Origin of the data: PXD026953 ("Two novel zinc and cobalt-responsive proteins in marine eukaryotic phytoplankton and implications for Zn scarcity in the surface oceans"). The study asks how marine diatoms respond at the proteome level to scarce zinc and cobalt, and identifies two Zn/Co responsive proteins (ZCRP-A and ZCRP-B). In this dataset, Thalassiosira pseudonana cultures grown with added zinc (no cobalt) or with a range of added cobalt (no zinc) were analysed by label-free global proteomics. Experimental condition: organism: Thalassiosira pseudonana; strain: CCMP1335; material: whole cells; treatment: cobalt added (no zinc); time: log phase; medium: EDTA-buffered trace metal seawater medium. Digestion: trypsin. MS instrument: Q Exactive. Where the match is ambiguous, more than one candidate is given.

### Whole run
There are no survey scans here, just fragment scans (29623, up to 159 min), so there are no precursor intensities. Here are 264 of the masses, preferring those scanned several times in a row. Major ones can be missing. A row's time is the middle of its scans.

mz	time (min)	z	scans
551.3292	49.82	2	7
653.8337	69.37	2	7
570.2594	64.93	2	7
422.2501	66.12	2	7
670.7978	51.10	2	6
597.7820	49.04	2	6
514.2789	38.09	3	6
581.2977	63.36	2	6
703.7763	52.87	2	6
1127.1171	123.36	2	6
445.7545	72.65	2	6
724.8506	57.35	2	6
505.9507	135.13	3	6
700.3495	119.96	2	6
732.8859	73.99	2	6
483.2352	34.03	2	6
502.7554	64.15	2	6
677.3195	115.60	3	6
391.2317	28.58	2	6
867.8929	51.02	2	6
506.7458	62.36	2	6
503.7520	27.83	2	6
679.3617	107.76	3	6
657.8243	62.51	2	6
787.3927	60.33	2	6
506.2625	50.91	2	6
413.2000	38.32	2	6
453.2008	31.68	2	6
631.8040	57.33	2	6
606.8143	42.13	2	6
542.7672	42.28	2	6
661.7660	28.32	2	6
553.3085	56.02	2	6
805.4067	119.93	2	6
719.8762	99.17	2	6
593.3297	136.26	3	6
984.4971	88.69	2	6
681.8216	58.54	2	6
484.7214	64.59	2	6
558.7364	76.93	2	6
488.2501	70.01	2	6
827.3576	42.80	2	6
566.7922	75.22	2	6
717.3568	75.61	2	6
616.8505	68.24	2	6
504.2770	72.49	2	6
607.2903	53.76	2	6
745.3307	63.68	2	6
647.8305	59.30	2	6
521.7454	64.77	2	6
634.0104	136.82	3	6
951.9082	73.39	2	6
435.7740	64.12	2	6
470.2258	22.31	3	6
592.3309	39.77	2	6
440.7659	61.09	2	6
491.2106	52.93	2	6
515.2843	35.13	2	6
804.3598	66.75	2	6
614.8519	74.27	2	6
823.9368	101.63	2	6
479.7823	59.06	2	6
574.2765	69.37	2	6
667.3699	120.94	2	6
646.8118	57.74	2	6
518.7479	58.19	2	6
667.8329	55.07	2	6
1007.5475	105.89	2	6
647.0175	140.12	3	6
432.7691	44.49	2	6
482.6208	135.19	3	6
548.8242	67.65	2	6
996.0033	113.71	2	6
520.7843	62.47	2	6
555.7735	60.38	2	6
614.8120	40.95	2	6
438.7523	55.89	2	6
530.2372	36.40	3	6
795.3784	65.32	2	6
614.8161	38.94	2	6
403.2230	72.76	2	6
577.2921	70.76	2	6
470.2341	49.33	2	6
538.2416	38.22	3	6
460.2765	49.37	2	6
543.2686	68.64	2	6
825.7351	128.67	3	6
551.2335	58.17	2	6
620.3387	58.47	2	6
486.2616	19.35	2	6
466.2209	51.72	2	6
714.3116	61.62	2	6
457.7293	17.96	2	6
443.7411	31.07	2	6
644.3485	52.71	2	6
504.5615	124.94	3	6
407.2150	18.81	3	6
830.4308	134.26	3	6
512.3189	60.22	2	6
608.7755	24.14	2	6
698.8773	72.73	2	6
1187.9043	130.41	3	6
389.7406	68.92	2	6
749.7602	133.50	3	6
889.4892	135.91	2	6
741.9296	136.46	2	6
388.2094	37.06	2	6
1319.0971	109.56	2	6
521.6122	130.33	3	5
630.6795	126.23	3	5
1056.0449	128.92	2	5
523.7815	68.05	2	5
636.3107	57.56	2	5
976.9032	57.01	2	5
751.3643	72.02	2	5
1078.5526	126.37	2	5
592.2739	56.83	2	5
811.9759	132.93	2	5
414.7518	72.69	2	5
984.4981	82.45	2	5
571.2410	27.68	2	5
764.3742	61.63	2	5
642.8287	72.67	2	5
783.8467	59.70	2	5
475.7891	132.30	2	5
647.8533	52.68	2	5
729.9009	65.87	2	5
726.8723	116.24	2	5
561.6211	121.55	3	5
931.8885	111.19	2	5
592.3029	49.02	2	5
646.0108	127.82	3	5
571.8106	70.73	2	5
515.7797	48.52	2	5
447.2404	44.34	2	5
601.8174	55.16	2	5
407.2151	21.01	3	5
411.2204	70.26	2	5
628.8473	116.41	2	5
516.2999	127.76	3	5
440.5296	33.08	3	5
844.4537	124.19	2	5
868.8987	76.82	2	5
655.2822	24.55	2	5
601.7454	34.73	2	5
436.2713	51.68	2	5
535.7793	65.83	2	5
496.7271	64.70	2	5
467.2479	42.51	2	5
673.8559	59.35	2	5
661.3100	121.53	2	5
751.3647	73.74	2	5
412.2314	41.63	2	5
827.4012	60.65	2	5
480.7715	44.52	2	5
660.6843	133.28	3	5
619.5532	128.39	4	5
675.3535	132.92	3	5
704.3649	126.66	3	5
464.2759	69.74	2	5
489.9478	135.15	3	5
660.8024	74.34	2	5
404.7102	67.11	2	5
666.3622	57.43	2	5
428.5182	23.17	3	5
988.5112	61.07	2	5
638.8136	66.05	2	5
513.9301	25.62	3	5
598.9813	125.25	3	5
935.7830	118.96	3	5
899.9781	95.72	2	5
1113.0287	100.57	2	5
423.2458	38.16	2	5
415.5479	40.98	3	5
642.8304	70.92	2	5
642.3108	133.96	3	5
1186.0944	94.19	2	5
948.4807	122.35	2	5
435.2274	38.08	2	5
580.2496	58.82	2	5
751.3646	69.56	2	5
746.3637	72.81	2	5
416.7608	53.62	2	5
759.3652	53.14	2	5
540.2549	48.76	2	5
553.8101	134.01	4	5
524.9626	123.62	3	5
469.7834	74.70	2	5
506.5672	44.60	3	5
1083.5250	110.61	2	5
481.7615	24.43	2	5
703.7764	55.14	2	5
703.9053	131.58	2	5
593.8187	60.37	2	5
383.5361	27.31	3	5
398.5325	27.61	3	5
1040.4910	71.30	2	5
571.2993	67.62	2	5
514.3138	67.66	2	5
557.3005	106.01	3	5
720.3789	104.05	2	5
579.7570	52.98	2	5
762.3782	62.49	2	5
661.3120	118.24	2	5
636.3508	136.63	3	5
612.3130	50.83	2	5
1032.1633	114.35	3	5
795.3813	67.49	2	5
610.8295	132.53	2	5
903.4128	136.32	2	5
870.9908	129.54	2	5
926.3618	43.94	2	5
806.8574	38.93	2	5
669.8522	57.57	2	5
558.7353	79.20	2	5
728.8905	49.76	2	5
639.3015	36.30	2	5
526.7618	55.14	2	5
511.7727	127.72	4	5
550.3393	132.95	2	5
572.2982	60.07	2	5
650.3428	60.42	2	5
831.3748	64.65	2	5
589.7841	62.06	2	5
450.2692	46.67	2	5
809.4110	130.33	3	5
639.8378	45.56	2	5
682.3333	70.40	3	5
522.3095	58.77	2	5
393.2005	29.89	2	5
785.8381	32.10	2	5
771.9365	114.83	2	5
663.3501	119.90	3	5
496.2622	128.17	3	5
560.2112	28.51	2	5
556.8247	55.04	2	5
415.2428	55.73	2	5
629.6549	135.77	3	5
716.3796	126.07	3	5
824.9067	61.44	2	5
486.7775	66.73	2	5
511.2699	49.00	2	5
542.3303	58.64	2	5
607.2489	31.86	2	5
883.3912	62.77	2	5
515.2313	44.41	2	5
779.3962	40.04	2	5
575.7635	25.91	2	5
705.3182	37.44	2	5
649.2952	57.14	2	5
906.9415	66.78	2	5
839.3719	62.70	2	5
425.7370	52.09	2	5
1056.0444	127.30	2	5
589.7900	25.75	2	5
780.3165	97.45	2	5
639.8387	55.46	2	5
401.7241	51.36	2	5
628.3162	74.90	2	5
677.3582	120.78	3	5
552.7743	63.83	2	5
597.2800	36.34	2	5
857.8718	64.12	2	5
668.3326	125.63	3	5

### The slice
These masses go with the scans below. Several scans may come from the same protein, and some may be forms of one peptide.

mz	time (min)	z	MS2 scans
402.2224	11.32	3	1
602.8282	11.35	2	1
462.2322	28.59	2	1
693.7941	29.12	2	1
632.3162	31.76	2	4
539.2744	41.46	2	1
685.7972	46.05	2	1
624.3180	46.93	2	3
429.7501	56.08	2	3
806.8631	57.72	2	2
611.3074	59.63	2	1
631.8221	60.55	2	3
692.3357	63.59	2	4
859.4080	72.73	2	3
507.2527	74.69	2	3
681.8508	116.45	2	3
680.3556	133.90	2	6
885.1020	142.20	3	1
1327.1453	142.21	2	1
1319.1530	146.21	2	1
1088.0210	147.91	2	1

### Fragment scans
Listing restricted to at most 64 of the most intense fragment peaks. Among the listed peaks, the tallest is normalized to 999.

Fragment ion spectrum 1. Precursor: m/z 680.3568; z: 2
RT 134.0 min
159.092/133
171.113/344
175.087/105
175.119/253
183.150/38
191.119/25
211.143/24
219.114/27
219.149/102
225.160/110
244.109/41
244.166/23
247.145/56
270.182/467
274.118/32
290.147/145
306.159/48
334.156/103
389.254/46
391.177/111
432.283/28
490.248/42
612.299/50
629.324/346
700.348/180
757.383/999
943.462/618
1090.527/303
Possible peptides:
#1 GIVFWGAPLEDR (firm, 99%)
Source protein: SSD domain-containing protein (THAPSDRAFT_21161, B8BTM9, Thalassiosira pseudonana)
Annotated peaks:
159.092	W immonium
171.113	b2+
175.119	y1+
183.150	int. PL-CO
211.143	int. PL
219.149	int. VF-CO
244.109	int. WG
247.145	int. VF
270.182	b3+
290.147	y2+
306.159	int. FW-CO
334.156	int. FW
391.177	int. FWG
490.248	int. VFWG
612.299	y5-NH3+
629.324	y5+
757.383	y7+
943.462	y8+
1090.527	y9+

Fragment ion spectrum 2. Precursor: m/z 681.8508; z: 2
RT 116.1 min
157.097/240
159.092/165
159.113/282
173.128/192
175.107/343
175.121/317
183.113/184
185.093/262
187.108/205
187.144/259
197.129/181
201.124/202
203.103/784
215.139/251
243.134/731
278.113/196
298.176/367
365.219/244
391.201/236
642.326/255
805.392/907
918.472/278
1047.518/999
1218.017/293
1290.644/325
Possible peptides:
#1 TTIEIYNYFAK (firm, 99%)
Source protein: Uncharacterized protein (THAPSDRAFT_10417, B8LCK9, Thalassiosira pseudonana)
Annotated peaks:
175.107	a2+
185.093	b2-H2O+
187.144	int. TI-CO
197.129	int. TI-H2O
201.124	y2-NH3+
203.103	b2+
215.139	int. TI
243.134	int. IE
278.113	int. YN
298.176	b3-H2O+
365.219	y3+
391.201	int. IYN
642.326	y5+
805.392	y6+
918.472	y7+
1047.518	y8+

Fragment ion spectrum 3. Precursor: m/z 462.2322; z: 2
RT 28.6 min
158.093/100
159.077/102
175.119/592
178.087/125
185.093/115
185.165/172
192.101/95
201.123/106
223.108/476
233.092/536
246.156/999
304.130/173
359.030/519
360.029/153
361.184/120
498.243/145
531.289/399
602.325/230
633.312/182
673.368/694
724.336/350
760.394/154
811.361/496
Possible peptides:
#1 YSAAAVDAR (firm, 99%)
Source protein: Uncharacterized protein (THAPS_6893, B5YMS5, Thalassiosira pseudonana)
Annotated peaks:
158.093	y1-NH3+
159.077	int. SA
175.119	y1+
223.108	a2+
233.092	b2-H2O+
246.156	y2+
304.130	b3-H2O+
361.184	y3+
531.289	y5+
602.325	y6+
673.368	y7+
760.394	y8+

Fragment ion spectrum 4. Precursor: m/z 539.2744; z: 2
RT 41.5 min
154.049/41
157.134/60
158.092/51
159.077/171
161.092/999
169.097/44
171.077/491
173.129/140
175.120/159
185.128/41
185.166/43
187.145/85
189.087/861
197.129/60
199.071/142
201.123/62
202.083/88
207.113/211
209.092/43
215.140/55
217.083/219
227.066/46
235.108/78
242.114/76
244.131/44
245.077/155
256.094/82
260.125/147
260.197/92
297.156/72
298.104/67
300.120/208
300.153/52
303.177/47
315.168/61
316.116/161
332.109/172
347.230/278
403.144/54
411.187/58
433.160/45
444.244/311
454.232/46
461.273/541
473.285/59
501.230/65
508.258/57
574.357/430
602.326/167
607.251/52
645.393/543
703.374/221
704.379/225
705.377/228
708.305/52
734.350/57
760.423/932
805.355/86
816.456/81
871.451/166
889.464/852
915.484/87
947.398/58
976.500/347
Possible peptides:
#1 TSEDAINSIK (firm, 99%)
Source protein: Thiazole synthase (thiG, A0T103, Thalassiosira pseudonana)
Annotated peaks:
157.134	int. AI-CO
161.092	a2+
171.077	b2-H2O+
173.129	int. SI-CO
185.128	int. AI
189.087	b2+
199.071	int. SE-H2O
201.123	int. SI
202.083	int. NS
217.083	int. SE
227.066	int. ED-H2O
245.077	int. ED
260.197	y2+
297.156	int. INS-H2O
298.104	int. EDA-H2O
300.120	b3-H2O+
315.168	int. INS
316.116	int. EDA
332.109	int. SED
347.230	y3+
403.144	int. SEDA
433.160	b4+
444.244	y4-NH3+
461.273	y4+
574.357	y5+
645.393	y6+
760.423	y7+
871.451	y8-H2O+
889.464	y8+
976.500	y9+
Probably mixed in: TGTLTEQGLR (2+), giving b2+ 159.077, y1+ 175.120, b3+ 260.125, y4+ 473.285, y5+ 602.326, y6+ 703.374, y7+ 816.456

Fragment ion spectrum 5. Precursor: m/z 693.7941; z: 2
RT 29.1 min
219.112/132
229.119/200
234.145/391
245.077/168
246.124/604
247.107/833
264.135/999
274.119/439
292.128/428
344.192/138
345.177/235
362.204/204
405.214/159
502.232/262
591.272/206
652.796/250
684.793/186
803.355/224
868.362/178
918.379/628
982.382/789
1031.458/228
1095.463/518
Possible peptides:
#1 QYLDEM[+15.9949]NDQSK (firm, 99%)
Source protein: SSD domain-containing protein (THAPSDRAFT_21161, B8BTM9, Thalassiosira pseudonana)
Annotated peaks:
229.119	int. LD
234.145	y2+
245.077	int. DE
264.135	a2+
274.119	b2-H2O+
292.128	b2+
344.192	y3-H2O+
345.177	y3-NH3+
362.204	y3+
405.214	b3+
502.232	b4-H2O+
591.272	y5+
684.793	parent-H2O++
803.355	y7-CH4SO+
918.379	y8-CH4SO+
982.382	y8+
1031.458	y9-CH4SO+
1095.463	y9+

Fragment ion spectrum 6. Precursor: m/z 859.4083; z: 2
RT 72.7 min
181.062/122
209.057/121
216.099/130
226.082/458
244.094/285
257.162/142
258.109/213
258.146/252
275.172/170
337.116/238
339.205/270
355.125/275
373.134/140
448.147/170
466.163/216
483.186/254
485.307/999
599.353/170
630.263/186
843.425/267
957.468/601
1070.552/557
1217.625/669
Possible peptides:
#1 ENEQFLNEDNPLQK (firm, 99%)
Source protein: SSD domain-containing protein (THAPSDRAFT_21161, B8BTM9, Thalassiosira pseudonana)
Annotated peaks:
216.099	a2+
226.082	b2-H2O+
244.094	b2+
257.162	y2-H2O+
258.109	int. EQ
258.146	y2-NH3+
275.172	y2+
339.205	int. PLQ
355.125	b3-H2O+
373.134	b3+
483.186	b4-H2O+
485.307	y4+
599.353	y5+
843.425	y7+
957.468	y8+
1070.552	y9+
1217.625	y10+

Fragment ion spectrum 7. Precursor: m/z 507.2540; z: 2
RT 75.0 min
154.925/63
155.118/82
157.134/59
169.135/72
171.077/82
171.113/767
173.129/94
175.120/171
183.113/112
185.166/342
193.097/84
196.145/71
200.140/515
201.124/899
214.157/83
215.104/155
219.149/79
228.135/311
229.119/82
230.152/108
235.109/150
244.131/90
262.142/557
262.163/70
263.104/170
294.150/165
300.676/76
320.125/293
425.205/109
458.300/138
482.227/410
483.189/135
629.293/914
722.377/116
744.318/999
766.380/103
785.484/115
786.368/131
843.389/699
Possible peptides:
#1 GLVDFGYDK (good, 90%)
Source protein: SSD domain-containing protein (THAPSDRAFT_21161, B8BTM9, Thalassiosira pseudonana)
Annotated peaks:
171.113	b2+
215.104	int. VD
235.109	int. DF-CO
244.131	y2-H2O+
262.142	y2+
263.104	int. DF
320.125	int. DFG
425.205	y3+
482.227	y4+
483.189	int. DFGY
629.293	y5+
744.318	y6+
843.389	y7+

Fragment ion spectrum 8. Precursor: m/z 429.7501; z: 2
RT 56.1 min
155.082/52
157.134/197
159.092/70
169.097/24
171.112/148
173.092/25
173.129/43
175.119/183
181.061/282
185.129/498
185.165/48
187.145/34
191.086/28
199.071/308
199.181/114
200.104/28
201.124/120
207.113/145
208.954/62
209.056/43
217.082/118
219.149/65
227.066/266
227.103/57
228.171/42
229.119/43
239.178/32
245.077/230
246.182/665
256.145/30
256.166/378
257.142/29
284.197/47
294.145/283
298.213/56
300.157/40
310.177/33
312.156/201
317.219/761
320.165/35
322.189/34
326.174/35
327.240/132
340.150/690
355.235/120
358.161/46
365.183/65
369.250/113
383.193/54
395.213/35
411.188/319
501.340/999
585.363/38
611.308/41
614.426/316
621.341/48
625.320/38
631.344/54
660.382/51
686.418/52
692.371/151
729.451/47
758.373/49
Possible peptides:
#1 EDLALAVK (fair, 70%)
#2 EDLAIAVK (speculative, 25%)
Mass alone cannot separate the I and L versions.
Source protein: Band 7 domain-containing protein (PHATRDRAFT_19805, B7FXB1, Phaeodactylum tricornutum)
Annotated peaks under the best match:
157.134	int. LA-CO
171.112	int. AV
185.129	int. LA
201.124	int. DL-CO
217.082	a2+
227.066	b2-H2O+
228.171	y2-H2O+
229.119	int. DL
245.077	b2+
246.182	y2+
256.166	int. ALA
284.197	int. LAV
298.213	int. LAL
300.157	int. DLA
317.219	y3+
340.150	b3-H2O+
355.235	int. ALAV
358.161	b3+
369.250	int. LALA
411.188	b4-H2O+
501.340	y5+
614.426	y6+
729.451	y7+

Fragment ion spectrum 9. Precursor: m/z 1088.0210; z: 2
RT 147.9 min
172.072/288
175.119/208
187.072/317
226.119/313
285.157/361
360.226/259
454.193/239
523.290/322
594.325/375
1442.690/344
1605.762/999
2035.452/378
Possible peptides:
#1 NGLGEVYC[+57.0215]FVEELAAYNVK (good, 90%)
Source protein: SSD domain-containing protein (THAPSDRAFT_21161, B8BTM9, Thalassiosira pseudonana)
Annotated peaks:
172.072	b2+
187.072	int. GE
285.157	b3+
360.226	y3+
454.193	b5-NH3+
523.290	y4+
594.325	y5+
1605.762	y13+

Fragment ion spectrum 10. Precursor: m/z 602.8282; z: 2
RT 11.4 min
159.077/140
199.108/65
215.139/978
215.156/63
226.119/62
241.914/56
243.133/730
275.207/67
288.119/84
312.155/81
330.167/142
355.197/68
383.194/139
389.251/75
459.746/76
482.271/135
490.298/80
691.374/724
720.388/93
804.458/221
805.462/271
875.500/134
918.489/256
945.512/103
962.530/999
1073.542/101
Possible peptides:
#1 IESALSNTNKK (firm, 99%)
Source protein: Uncharacterized protein (THAPSDRAFT_10417, B8LCK9, Thalassiosira pseudonana)
Annotated peaks:
159.077	int. SA
215.139	a2+
243.133	b2+
275.207	y2+
288.119	int. ESA
312.155	b3-H2O+
330.167	b3+
383.194	b4-H2O+
389.251	y3+
490.298	y4+
691.374	y6+
804.458	y7+
875.500	y8+
945.512	y9-NH3+
962.530	y9+

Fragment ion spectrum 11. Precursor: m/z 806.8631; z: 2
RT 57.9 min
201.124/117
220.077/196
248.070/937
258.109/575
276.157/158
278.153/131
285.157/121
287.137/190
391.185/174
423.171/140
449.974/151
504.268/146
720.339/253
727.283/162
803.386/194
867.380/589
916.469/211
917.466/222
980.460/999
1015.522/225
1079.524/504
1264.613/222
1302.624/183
Possible peptides:
#1 SC[+57.0215]TGQVIM[+15.9949]TDLDEK (firm, 99%)
Source protein: SSD domain-containing protein (THAPSDRAFT_21161, B8BTM9, Thalassiosira pseudonana)
Annotated peaks:
220.077	a2+
248.070	b2+
276.157	y2+
285.157	int. GQV
287.137	int. TGQ
391.185	y3+
504.268	y4+
720.339	y6+
803.386	y7-CH4SO+
867.380	y7+
916.469	y8-CH4SO+
917.466	y8-CH4SO+ isotope
980.460	y8+
1079.524	y9+
1264.613	y11+

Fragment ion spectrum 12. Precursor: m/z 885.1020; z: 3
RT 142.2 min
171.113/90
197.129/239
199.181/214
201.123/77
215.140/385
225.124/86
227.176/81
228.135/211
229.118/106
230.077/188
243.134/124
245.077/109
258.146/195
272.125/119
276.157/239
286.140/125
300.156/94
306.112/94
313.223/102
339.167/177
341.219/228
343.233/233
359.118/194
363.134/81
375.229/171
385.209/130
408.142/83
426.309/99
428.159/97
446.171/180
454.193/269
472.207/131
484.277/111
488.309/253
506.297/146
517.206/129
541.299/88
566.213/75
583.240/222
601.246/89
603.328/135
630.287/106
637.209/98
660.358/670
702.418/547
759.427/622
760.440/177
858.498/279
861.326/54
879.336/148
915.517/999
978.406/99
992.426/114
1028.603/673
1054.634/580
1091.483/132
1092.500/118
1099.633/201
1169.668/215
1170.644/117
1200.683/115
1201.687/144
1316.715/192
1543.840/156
Possible peptides:
#1 EINDEYDLVGTGM[+15.9949]TALGVVGDLVEK (firm, 99%)
Source protein: Uncharacterized protein (THAPSDRAFT_10417, B8LCK9, Thalassiosira pseudonana)
Annotated peaks:
171.113	int. LG
201.123	int. DL-CO
215.140	a2+
225.124	b2-H2O+
228.135	int. IN
229.118	int. DL
230.077	int. ND
243.134	b2+
245.077	int. DE
258.146	y2-H2O+
272.125	int. VGD
276.157	y2+
286.140	int. GDL
306.112	int. TGM[+15.9949]
339.167	b3-H2O+
341.219	int. ALGV
359.118	int. NDE
363.134	int. GTGM[+15.9949]
375.229	y3+
385.209	int. DLVG
408.142	int. DEY
454.193	b4-H2O+
472.207	b4+
488.309	y4+
506.297	y10-NH3++
583.240	b5-H2O+
601.246	b5+
603.328	y5+
660.358	y6+
759.427	y7+
858.498	y8+
861.326	b7-H2O+
879.336	b7+
915.517	y9+
992.426	b8+
1028.603	y10+
1091.483	b9+
1099.633	y11+
1200.683	y12+
1201.687	y12+ isotope

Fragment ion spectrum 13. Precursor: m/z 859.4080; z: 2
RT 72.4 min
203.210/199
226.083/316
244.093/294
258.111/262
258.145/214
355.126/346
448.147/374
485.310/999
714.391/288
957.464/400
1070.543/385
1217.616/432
The same precursor as scan 6 and at about the same time. The peaks in common include that scan's b2+, y4+, y8+, y9+ and y10+.
Possible peptides:
#1 ENEQFLNEDNPLQK (good, 90%)
Source protein: SSD domain-containing protein (THAPSDRAFT_21161, B8BTM9, Thalassiosira pseudonana)
Annotated peaks:
226.083	b2-H2O+
244.093	b2+
258.111	int. EQ
258.145	y2-NH3+
355.126	b3-H2O+
485.310	y4+
957.464	y8+
1070.543	y9+
1217.616	y10+

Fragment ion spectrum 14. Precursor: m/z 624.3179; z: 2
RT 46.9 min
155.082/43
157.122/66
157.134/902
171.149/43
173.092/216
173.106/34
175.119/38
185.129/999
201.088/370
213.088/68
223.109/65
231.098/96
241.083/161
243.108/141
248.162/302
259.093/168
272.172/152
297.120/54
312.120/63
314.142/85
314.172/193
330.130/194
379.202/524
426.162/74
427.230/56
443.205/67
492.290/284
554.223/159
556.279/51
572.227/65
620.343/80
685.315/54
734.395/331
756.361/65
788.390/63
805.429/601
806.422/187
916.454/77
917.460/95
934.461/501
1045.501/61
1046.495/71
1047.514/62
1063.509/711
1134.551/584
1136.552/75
Possible peptides:
#1 IAEEANQIMTK (firm, 99%)
Source protein: SSD domain-containing protein (THAPSDRAFT_21161, B8BTM9, Thalassiosira pseudonana)
Annotated peaks:
157.134	a2+
173.092	int. AE-CO
185.129	b2+
201.088	int. AE
231.098	int. EE-CO
241.083	int. EE-H2O
243.108	int. NQ
248.162	y2+
259.093	int. EE
312.120	int. AEE-H2O
314.172	b3+
330.130	int. AEE
379.202	y3+
427.230	int. ANQI
492.290	y4+
620.343	y5+
734.395	y6+
756.361	b7+
788.390	y7-NH3+
805.429	y7+
916.454	y8-H2O+
934.461	y8+
1045.501	y9-H2O+
1046.495	y9-NH3+
1063.509	y9+
1134.551	y10+

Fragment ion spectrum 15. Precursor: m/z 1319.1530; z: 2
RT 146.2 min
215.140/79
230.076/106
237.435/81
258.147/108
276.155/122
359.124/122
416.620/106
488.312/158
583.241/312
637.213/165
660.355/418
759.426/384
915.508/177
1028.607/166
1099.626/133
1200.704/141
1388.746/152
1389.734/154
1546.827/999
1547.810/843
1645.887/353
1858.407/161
Against scan 12, this peptide measures about 15.99 Da lighter. Recurring here: that scan's y2+, y4+, y6+, y7+, y9+, y10+, y11+ and y12+.
Possible peptides:
#1 EINDEYDLVGTGMTALGVVGDLVEK (good, 90%)
Source protein: Uncharacterized protein (THAPSDRAFT_10417, B8LCK9, Thalassiosira pseudonana)
Annotated peaks:
215.140	a2+
230.076	int. ND
258.147	y2-H2O+
276.155	y2+
359.124	int. NDE
488.312	y4+
583.241	b5-H2O+
660.355	y6+
759.426	y7+
915.508	y9+
1028.607	y10+
1099.626	y11+
1200.704	y12+
1388.746	y14+
1546.827	y16+
1645.887	y17+

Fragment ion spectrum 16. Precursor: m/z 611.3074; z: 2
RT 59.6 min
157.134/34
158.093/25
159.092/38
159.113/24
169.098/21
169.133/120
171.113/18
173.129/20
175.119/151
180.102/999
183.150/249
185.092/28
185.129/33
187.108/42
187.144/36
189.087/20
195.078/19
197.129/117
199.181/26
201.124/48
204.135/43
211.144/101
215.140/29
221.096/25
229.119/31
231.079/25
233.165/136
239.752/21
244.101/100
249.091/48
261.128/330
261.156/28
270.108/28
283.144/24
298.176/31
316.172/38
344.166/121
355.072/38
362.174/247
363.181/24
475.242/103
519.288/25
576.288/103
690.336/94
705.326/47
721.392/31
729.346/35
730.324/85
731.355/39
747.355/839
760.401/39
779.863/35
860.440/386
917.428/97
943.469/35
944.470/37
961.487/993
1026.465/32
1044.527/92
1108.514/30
Possible peptides: none found

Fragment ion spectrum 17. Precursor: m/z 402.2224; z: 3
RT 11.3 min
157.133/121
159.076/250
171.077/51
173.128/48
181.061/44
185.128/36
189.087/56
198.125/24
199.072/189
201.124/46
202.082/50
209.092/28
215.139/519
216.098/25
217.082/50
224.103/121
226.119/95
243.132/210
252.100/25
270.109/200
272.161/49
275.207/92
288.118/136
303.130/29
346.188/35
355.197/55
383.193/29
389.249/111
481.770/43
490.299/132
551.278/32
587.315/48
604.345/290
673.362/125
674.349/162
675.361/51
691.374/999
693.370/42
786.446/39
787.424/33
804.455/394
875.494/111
The same neutral mass as scan 10, in a different charge state and at about the same time. Recurring here: scan 10's b2+, y2+, y3+, y4+, y6+, y7+ and y8+.
Possible peptides:
#1 IESALSNTNKK (firm, 99%)
Source protein: Uncharacterized protein (THAPSDRAFT_10417, B8LCK9, Thalassiosira pseudonana)
Annotated peaks:
157.133	int. AL-CO
159.076	int. SA
173.128	int. LS-CO
185.128	int. AL
189.087	int. ES-CO
199.072	int. ES-H2O
201.124	int. LS
202.082	int. SN
215.139	a2+
216.098	int. NT
217.082	int. ES
243.132	b2+
270.109	int. ESA-H2O
272.161	int. SAL
275.207	y2+
288.118	int. ESA
303.130	int. SNT
346.188	y6++
383.193	b4-H2O+
389.249	y3+
481.770	y9++
490.299	y4+
587.315	y5-NH3+
604.345	y5+
673.362	y6-H2O+
674.349	y6-NH3+
691.374	y6+
786.446	y7-H2O+
787.424	y7-NH3+
804.455	y7+
875.494	y8+

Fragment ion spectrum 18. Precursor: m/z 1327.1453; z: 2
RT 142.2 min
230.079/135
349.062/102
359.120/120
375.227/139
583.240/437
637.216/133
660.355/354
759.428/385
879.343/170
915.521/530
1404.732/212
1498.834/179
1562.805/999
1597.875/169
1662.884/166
The same neutral mass as scan 12, at another charge and at about the same time. Shared peaks include scan 12's b7+, y3+, y6+, y7+ and y9+.
Possible peptides:
#1 EINDEYDLVGTGM[+15.9949]TALGVVGDLVEK (good, 90%)
Source protein: Uncharacterized protein (THAPSDRAFT_10417, B8LCK9, Thalassiosira pseudonana)
Annotated peaks:
230.079	int. ND
359.120	int. NDE
375.227	y3+
583.240	b5-H2O+
660.355	y6+
759.428	y7+
879.343	b7+
915.521	y9+
1404.732	y14+
1562.805	y16+
1597.875	y17-CH4SO+

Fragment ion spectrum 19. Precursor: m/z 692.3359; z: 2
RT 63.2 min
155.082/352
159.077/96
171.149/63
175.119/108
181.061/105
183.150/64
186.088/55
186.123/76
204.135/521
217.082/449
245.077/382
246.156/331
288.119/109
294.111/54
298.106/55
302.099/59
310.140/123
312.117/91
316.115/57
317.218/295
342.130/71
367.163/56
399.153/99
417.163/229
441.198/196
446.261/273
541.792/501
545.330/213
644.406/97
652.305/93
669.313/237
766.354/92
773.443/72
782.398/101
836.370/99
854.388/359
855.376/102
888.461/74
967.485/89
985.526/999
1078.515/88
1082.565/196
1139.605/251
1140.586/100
Possible peptides:
#1 DEGPPDEVVEIGK (firm, 99%)
Source protein: H/ACA ribonucleoprotein complex subunit (THAPSDRAFT_22276, B8BZE8, Thalassiosira pseudonana)
Annotated peaks:
155.082	int. GP
186.123	y2-H2O+
204.135	y2+
217.082	a2+
245.077	b2+
302.099	b3+
310.140	int. PPD
317.218	y3+
342.130	int. PDE
367.163	int. GPPD
399.153	b4+
441.198	int. PDEV
446.261	y4+
541.792	y10++
545.330	y5+
644.406	y6+
669.313	int. PDEVVE
773.443	y7+
888.461	y8+
985.526	y9+
1082.565	y10+
1139.605	y11+

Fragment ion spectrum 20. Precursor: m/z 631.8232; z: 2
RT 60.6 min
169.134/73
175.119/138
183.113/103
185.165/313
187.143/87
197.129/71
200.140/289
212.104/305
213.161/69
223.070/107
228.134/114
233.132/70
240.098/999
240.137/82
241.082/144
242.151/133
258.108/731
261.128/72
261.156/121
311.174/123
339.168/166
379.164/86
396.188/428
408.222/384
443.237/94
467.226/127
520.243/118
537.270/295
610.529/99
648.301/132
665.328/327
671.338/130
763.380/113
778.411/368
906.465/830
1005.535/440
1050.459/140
Possible peptides:
#1 EQVGALQEFNK (firm, 99%)
Source protein: EF-hand domain-containing protein (THAPS_23452, B5YMV4, Thalassiosira pseudonana)
Annotated peaks:
200.140	int. QV-CO
228.134	int. QV
240.098	b2-H2O+
241.082	b2-NH3+
242.151	int. LQ
258.108	b2+
261.156	y2+
339.168	b3-H2O+
396.188	b4-H2O+
408.222	y3+
467.226	b5-H2O+
520.243	y4-NH3+
537.270	y4+
648.301	y5-NH3+
665.328	y5+
778.411	y6+
906.465	y8+
1005.535	y9+

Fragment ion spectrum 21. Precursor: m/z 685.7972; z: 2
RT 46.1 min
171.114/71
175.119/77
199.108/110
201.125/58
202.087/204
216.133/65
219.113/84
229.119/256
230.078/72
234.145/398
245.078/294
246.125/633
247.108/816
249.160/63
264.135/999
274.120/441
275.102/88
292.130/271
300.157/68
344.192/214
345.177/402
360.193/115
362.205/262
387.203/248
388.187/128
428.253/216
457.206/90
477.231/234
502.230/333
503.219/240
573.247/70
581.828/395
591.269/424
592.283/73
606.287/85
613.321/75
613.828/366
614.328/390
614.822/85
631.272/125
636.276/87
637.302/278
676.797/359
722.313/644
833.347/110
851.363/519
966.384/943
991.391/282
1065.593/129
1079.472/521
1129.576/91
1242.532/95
Against scan 5, the neutral mass is about 15.99 Da lighter. Shared peaks include scan 5's b2+, y2+, y3+ and y5+. Shifted by that mass: scan 5's y8+ to 966.384, y9+ to 1079.472.
Possible peptides:
#1 QYLDEMNDQSK (firm, 99%)
Source protein: SSD domain-containing protein (THAPSDRAFT_21161, B8BTM9, Thalassiosira pseudonana)
Annotated peaks:
201.125	int. LD-CO
216.133	y2-H2O+
229.119	int. LD
230.078	int. ND
234.145	y2+
245.078	int. DE
264.135	a2+
274.120	b2-H2O+
275.102	b2-NH3+
292.130	b2+
344.192	y3-H2O+
345.177	y3-NH3+
362.205	y3+
387.203	b3-H2O+
388.187	b3-NH3+
477.231	y4+
502.230	b4-H2O+
503.219	b4-NH3+
591.269	y5+
631.272	b5-H2O+
676.797	parent-H2O++
722.313	y6+
833.347	y7-H2O+
851.363	y7+
966.384	y8+
991.391	b8-H2O+
1079.472	y9+
1242.532	y10+

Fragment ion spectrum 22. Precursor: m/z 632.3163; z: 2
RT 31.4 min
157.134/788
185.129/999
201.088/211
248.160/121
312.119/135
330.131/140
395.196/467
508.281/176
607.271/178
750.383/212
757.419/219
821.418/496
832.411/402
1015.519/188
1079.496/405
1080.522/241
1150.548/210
Against scan 14, this peptide measures about 16.00 Da heavier. Recurring here: that scan's b2+ and y2+. Moved by the same mass: that scan's y3+ to 395.196, y4+ to 508.281, y6+ to 750.383, y7+ to 821.418, y9+ to 1079.496.
Possible peptides:
#1 IAEEANQIM[+15.9949]TK (firm, 99%)
Source protein: SSD domain-containing protein (THAPSDRAFT_21161, B8BTM9, Thalassiosira pseudonana)
Annotated peaks:
157.134	a2+
185.129	b2+
201.088	int. AE
248.160	y2+
312.119	int. AEE-H2O
330.131	int. AEE
395.196	y3+
508.281	y4+
750.383	y6+
757.419	y7-CH4SO+
821.418	y7+
1079.496	y9+
1150.548	y10+

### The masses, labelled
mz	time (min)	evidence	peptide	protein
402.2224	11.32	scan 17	IESALSNTNKK	Uncharacterized protein (B8LCK9)
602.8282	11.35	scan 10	IESALSNTNKK	Uncharacterized protein (B8LCK9)
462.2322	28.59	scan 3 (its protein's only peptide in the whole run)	YSAAAVDAR	Uncharacterized protein (B5YMS5) (rests on one peptide)
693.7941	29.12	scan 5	QYLDEM[+15.9949]NDQSK	SSD domain-containing protein (B8BTM9)
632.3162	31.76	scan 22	IAEEANQIM[+15.9949]TK	SSD domain-containing protein (B8BTM9)
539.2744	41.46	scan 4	TSEDAINSIK	thiG
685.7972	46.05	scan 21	QYLDEMNDQSK	SSD domain-containing protein (B8BTM9)
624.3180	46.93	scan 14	IAEEANQIMTK	SSD domain-containing protein (B8BTM9)
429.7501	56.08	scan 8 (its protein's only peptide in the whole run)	EDLALAVK (I or L uncertain)	Band 7 domain-containing protein (B7FXB1) (rests on one peptide)
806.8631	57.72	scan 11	SC[+57.0215]TGQVIM[+15.9949]TDLDEK	SSD domain-containing protein (B8BTM9)
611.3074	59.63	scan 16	not assigned	-
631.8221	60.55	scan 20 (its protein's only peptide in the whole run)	EQVGALQEFNK	EF-hand domain-containing protein (B5YMV4) (rests on one peptide)
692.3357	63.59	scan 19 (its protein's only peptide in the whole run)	DEGPPDEVVEIGK	H/ACA ribonucleoprotein complex subunit (B8BZE8) (rests on one peptide)
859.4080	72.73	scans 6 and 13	ENEQFLNEDNPLQK	SSD domain-containing protein (B8BTM9)
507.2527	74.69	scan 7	GLVDFGYDK	SSD domain-containing protein (B8BTM9)
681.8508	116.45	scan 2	TTIEIYNYFAK	Uncharacterized protein (B8LCK9)
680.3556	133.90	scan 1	GIVFWGAPLEDR	SSD domain-containing protein (B8BTM9)
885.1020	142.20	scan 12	EINDEYDLVGTGM[+15.9949]TALGVVGDLVEK	Uncharacterized protein (B8LCK9)
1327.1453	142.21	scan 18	EINDEYDLVGTGM[+15.9949]TALGVVGDLVEK	Uncharacterized protein (B8LCK9)
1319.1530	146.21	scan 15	EINDEYDLVGTGMTALGVVGDLVEK	Uncharacterized protein (B8LCK9)
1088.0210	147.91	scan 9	NGLGEVYC[+57.0215]FVEELAAYNVK	SSD domain-containing protein (B8BTM9)

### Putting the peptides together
- Scans 1, 5, 6, 7, 9, 11, 13, 14, 21 and 22: 7 peptides of SSD domain-containing protein (THAPSDRAFT_21161, B8BTM9, Thalassiosira pseudonana). These scans cover residues 367-375, 389-400, 427-437, 710-723, 806-824 and 920-944 of its 1118 residues.
- Scans 2, 10, 12, 15, 17 and 18: 3 peptides of Uncharacterized protein (THAPSDRAFT_10417, B8LCK9, Thalassiosira pseudonana). These scans cover residues 104-114, 150-160 and 163-187 of its 219 residues.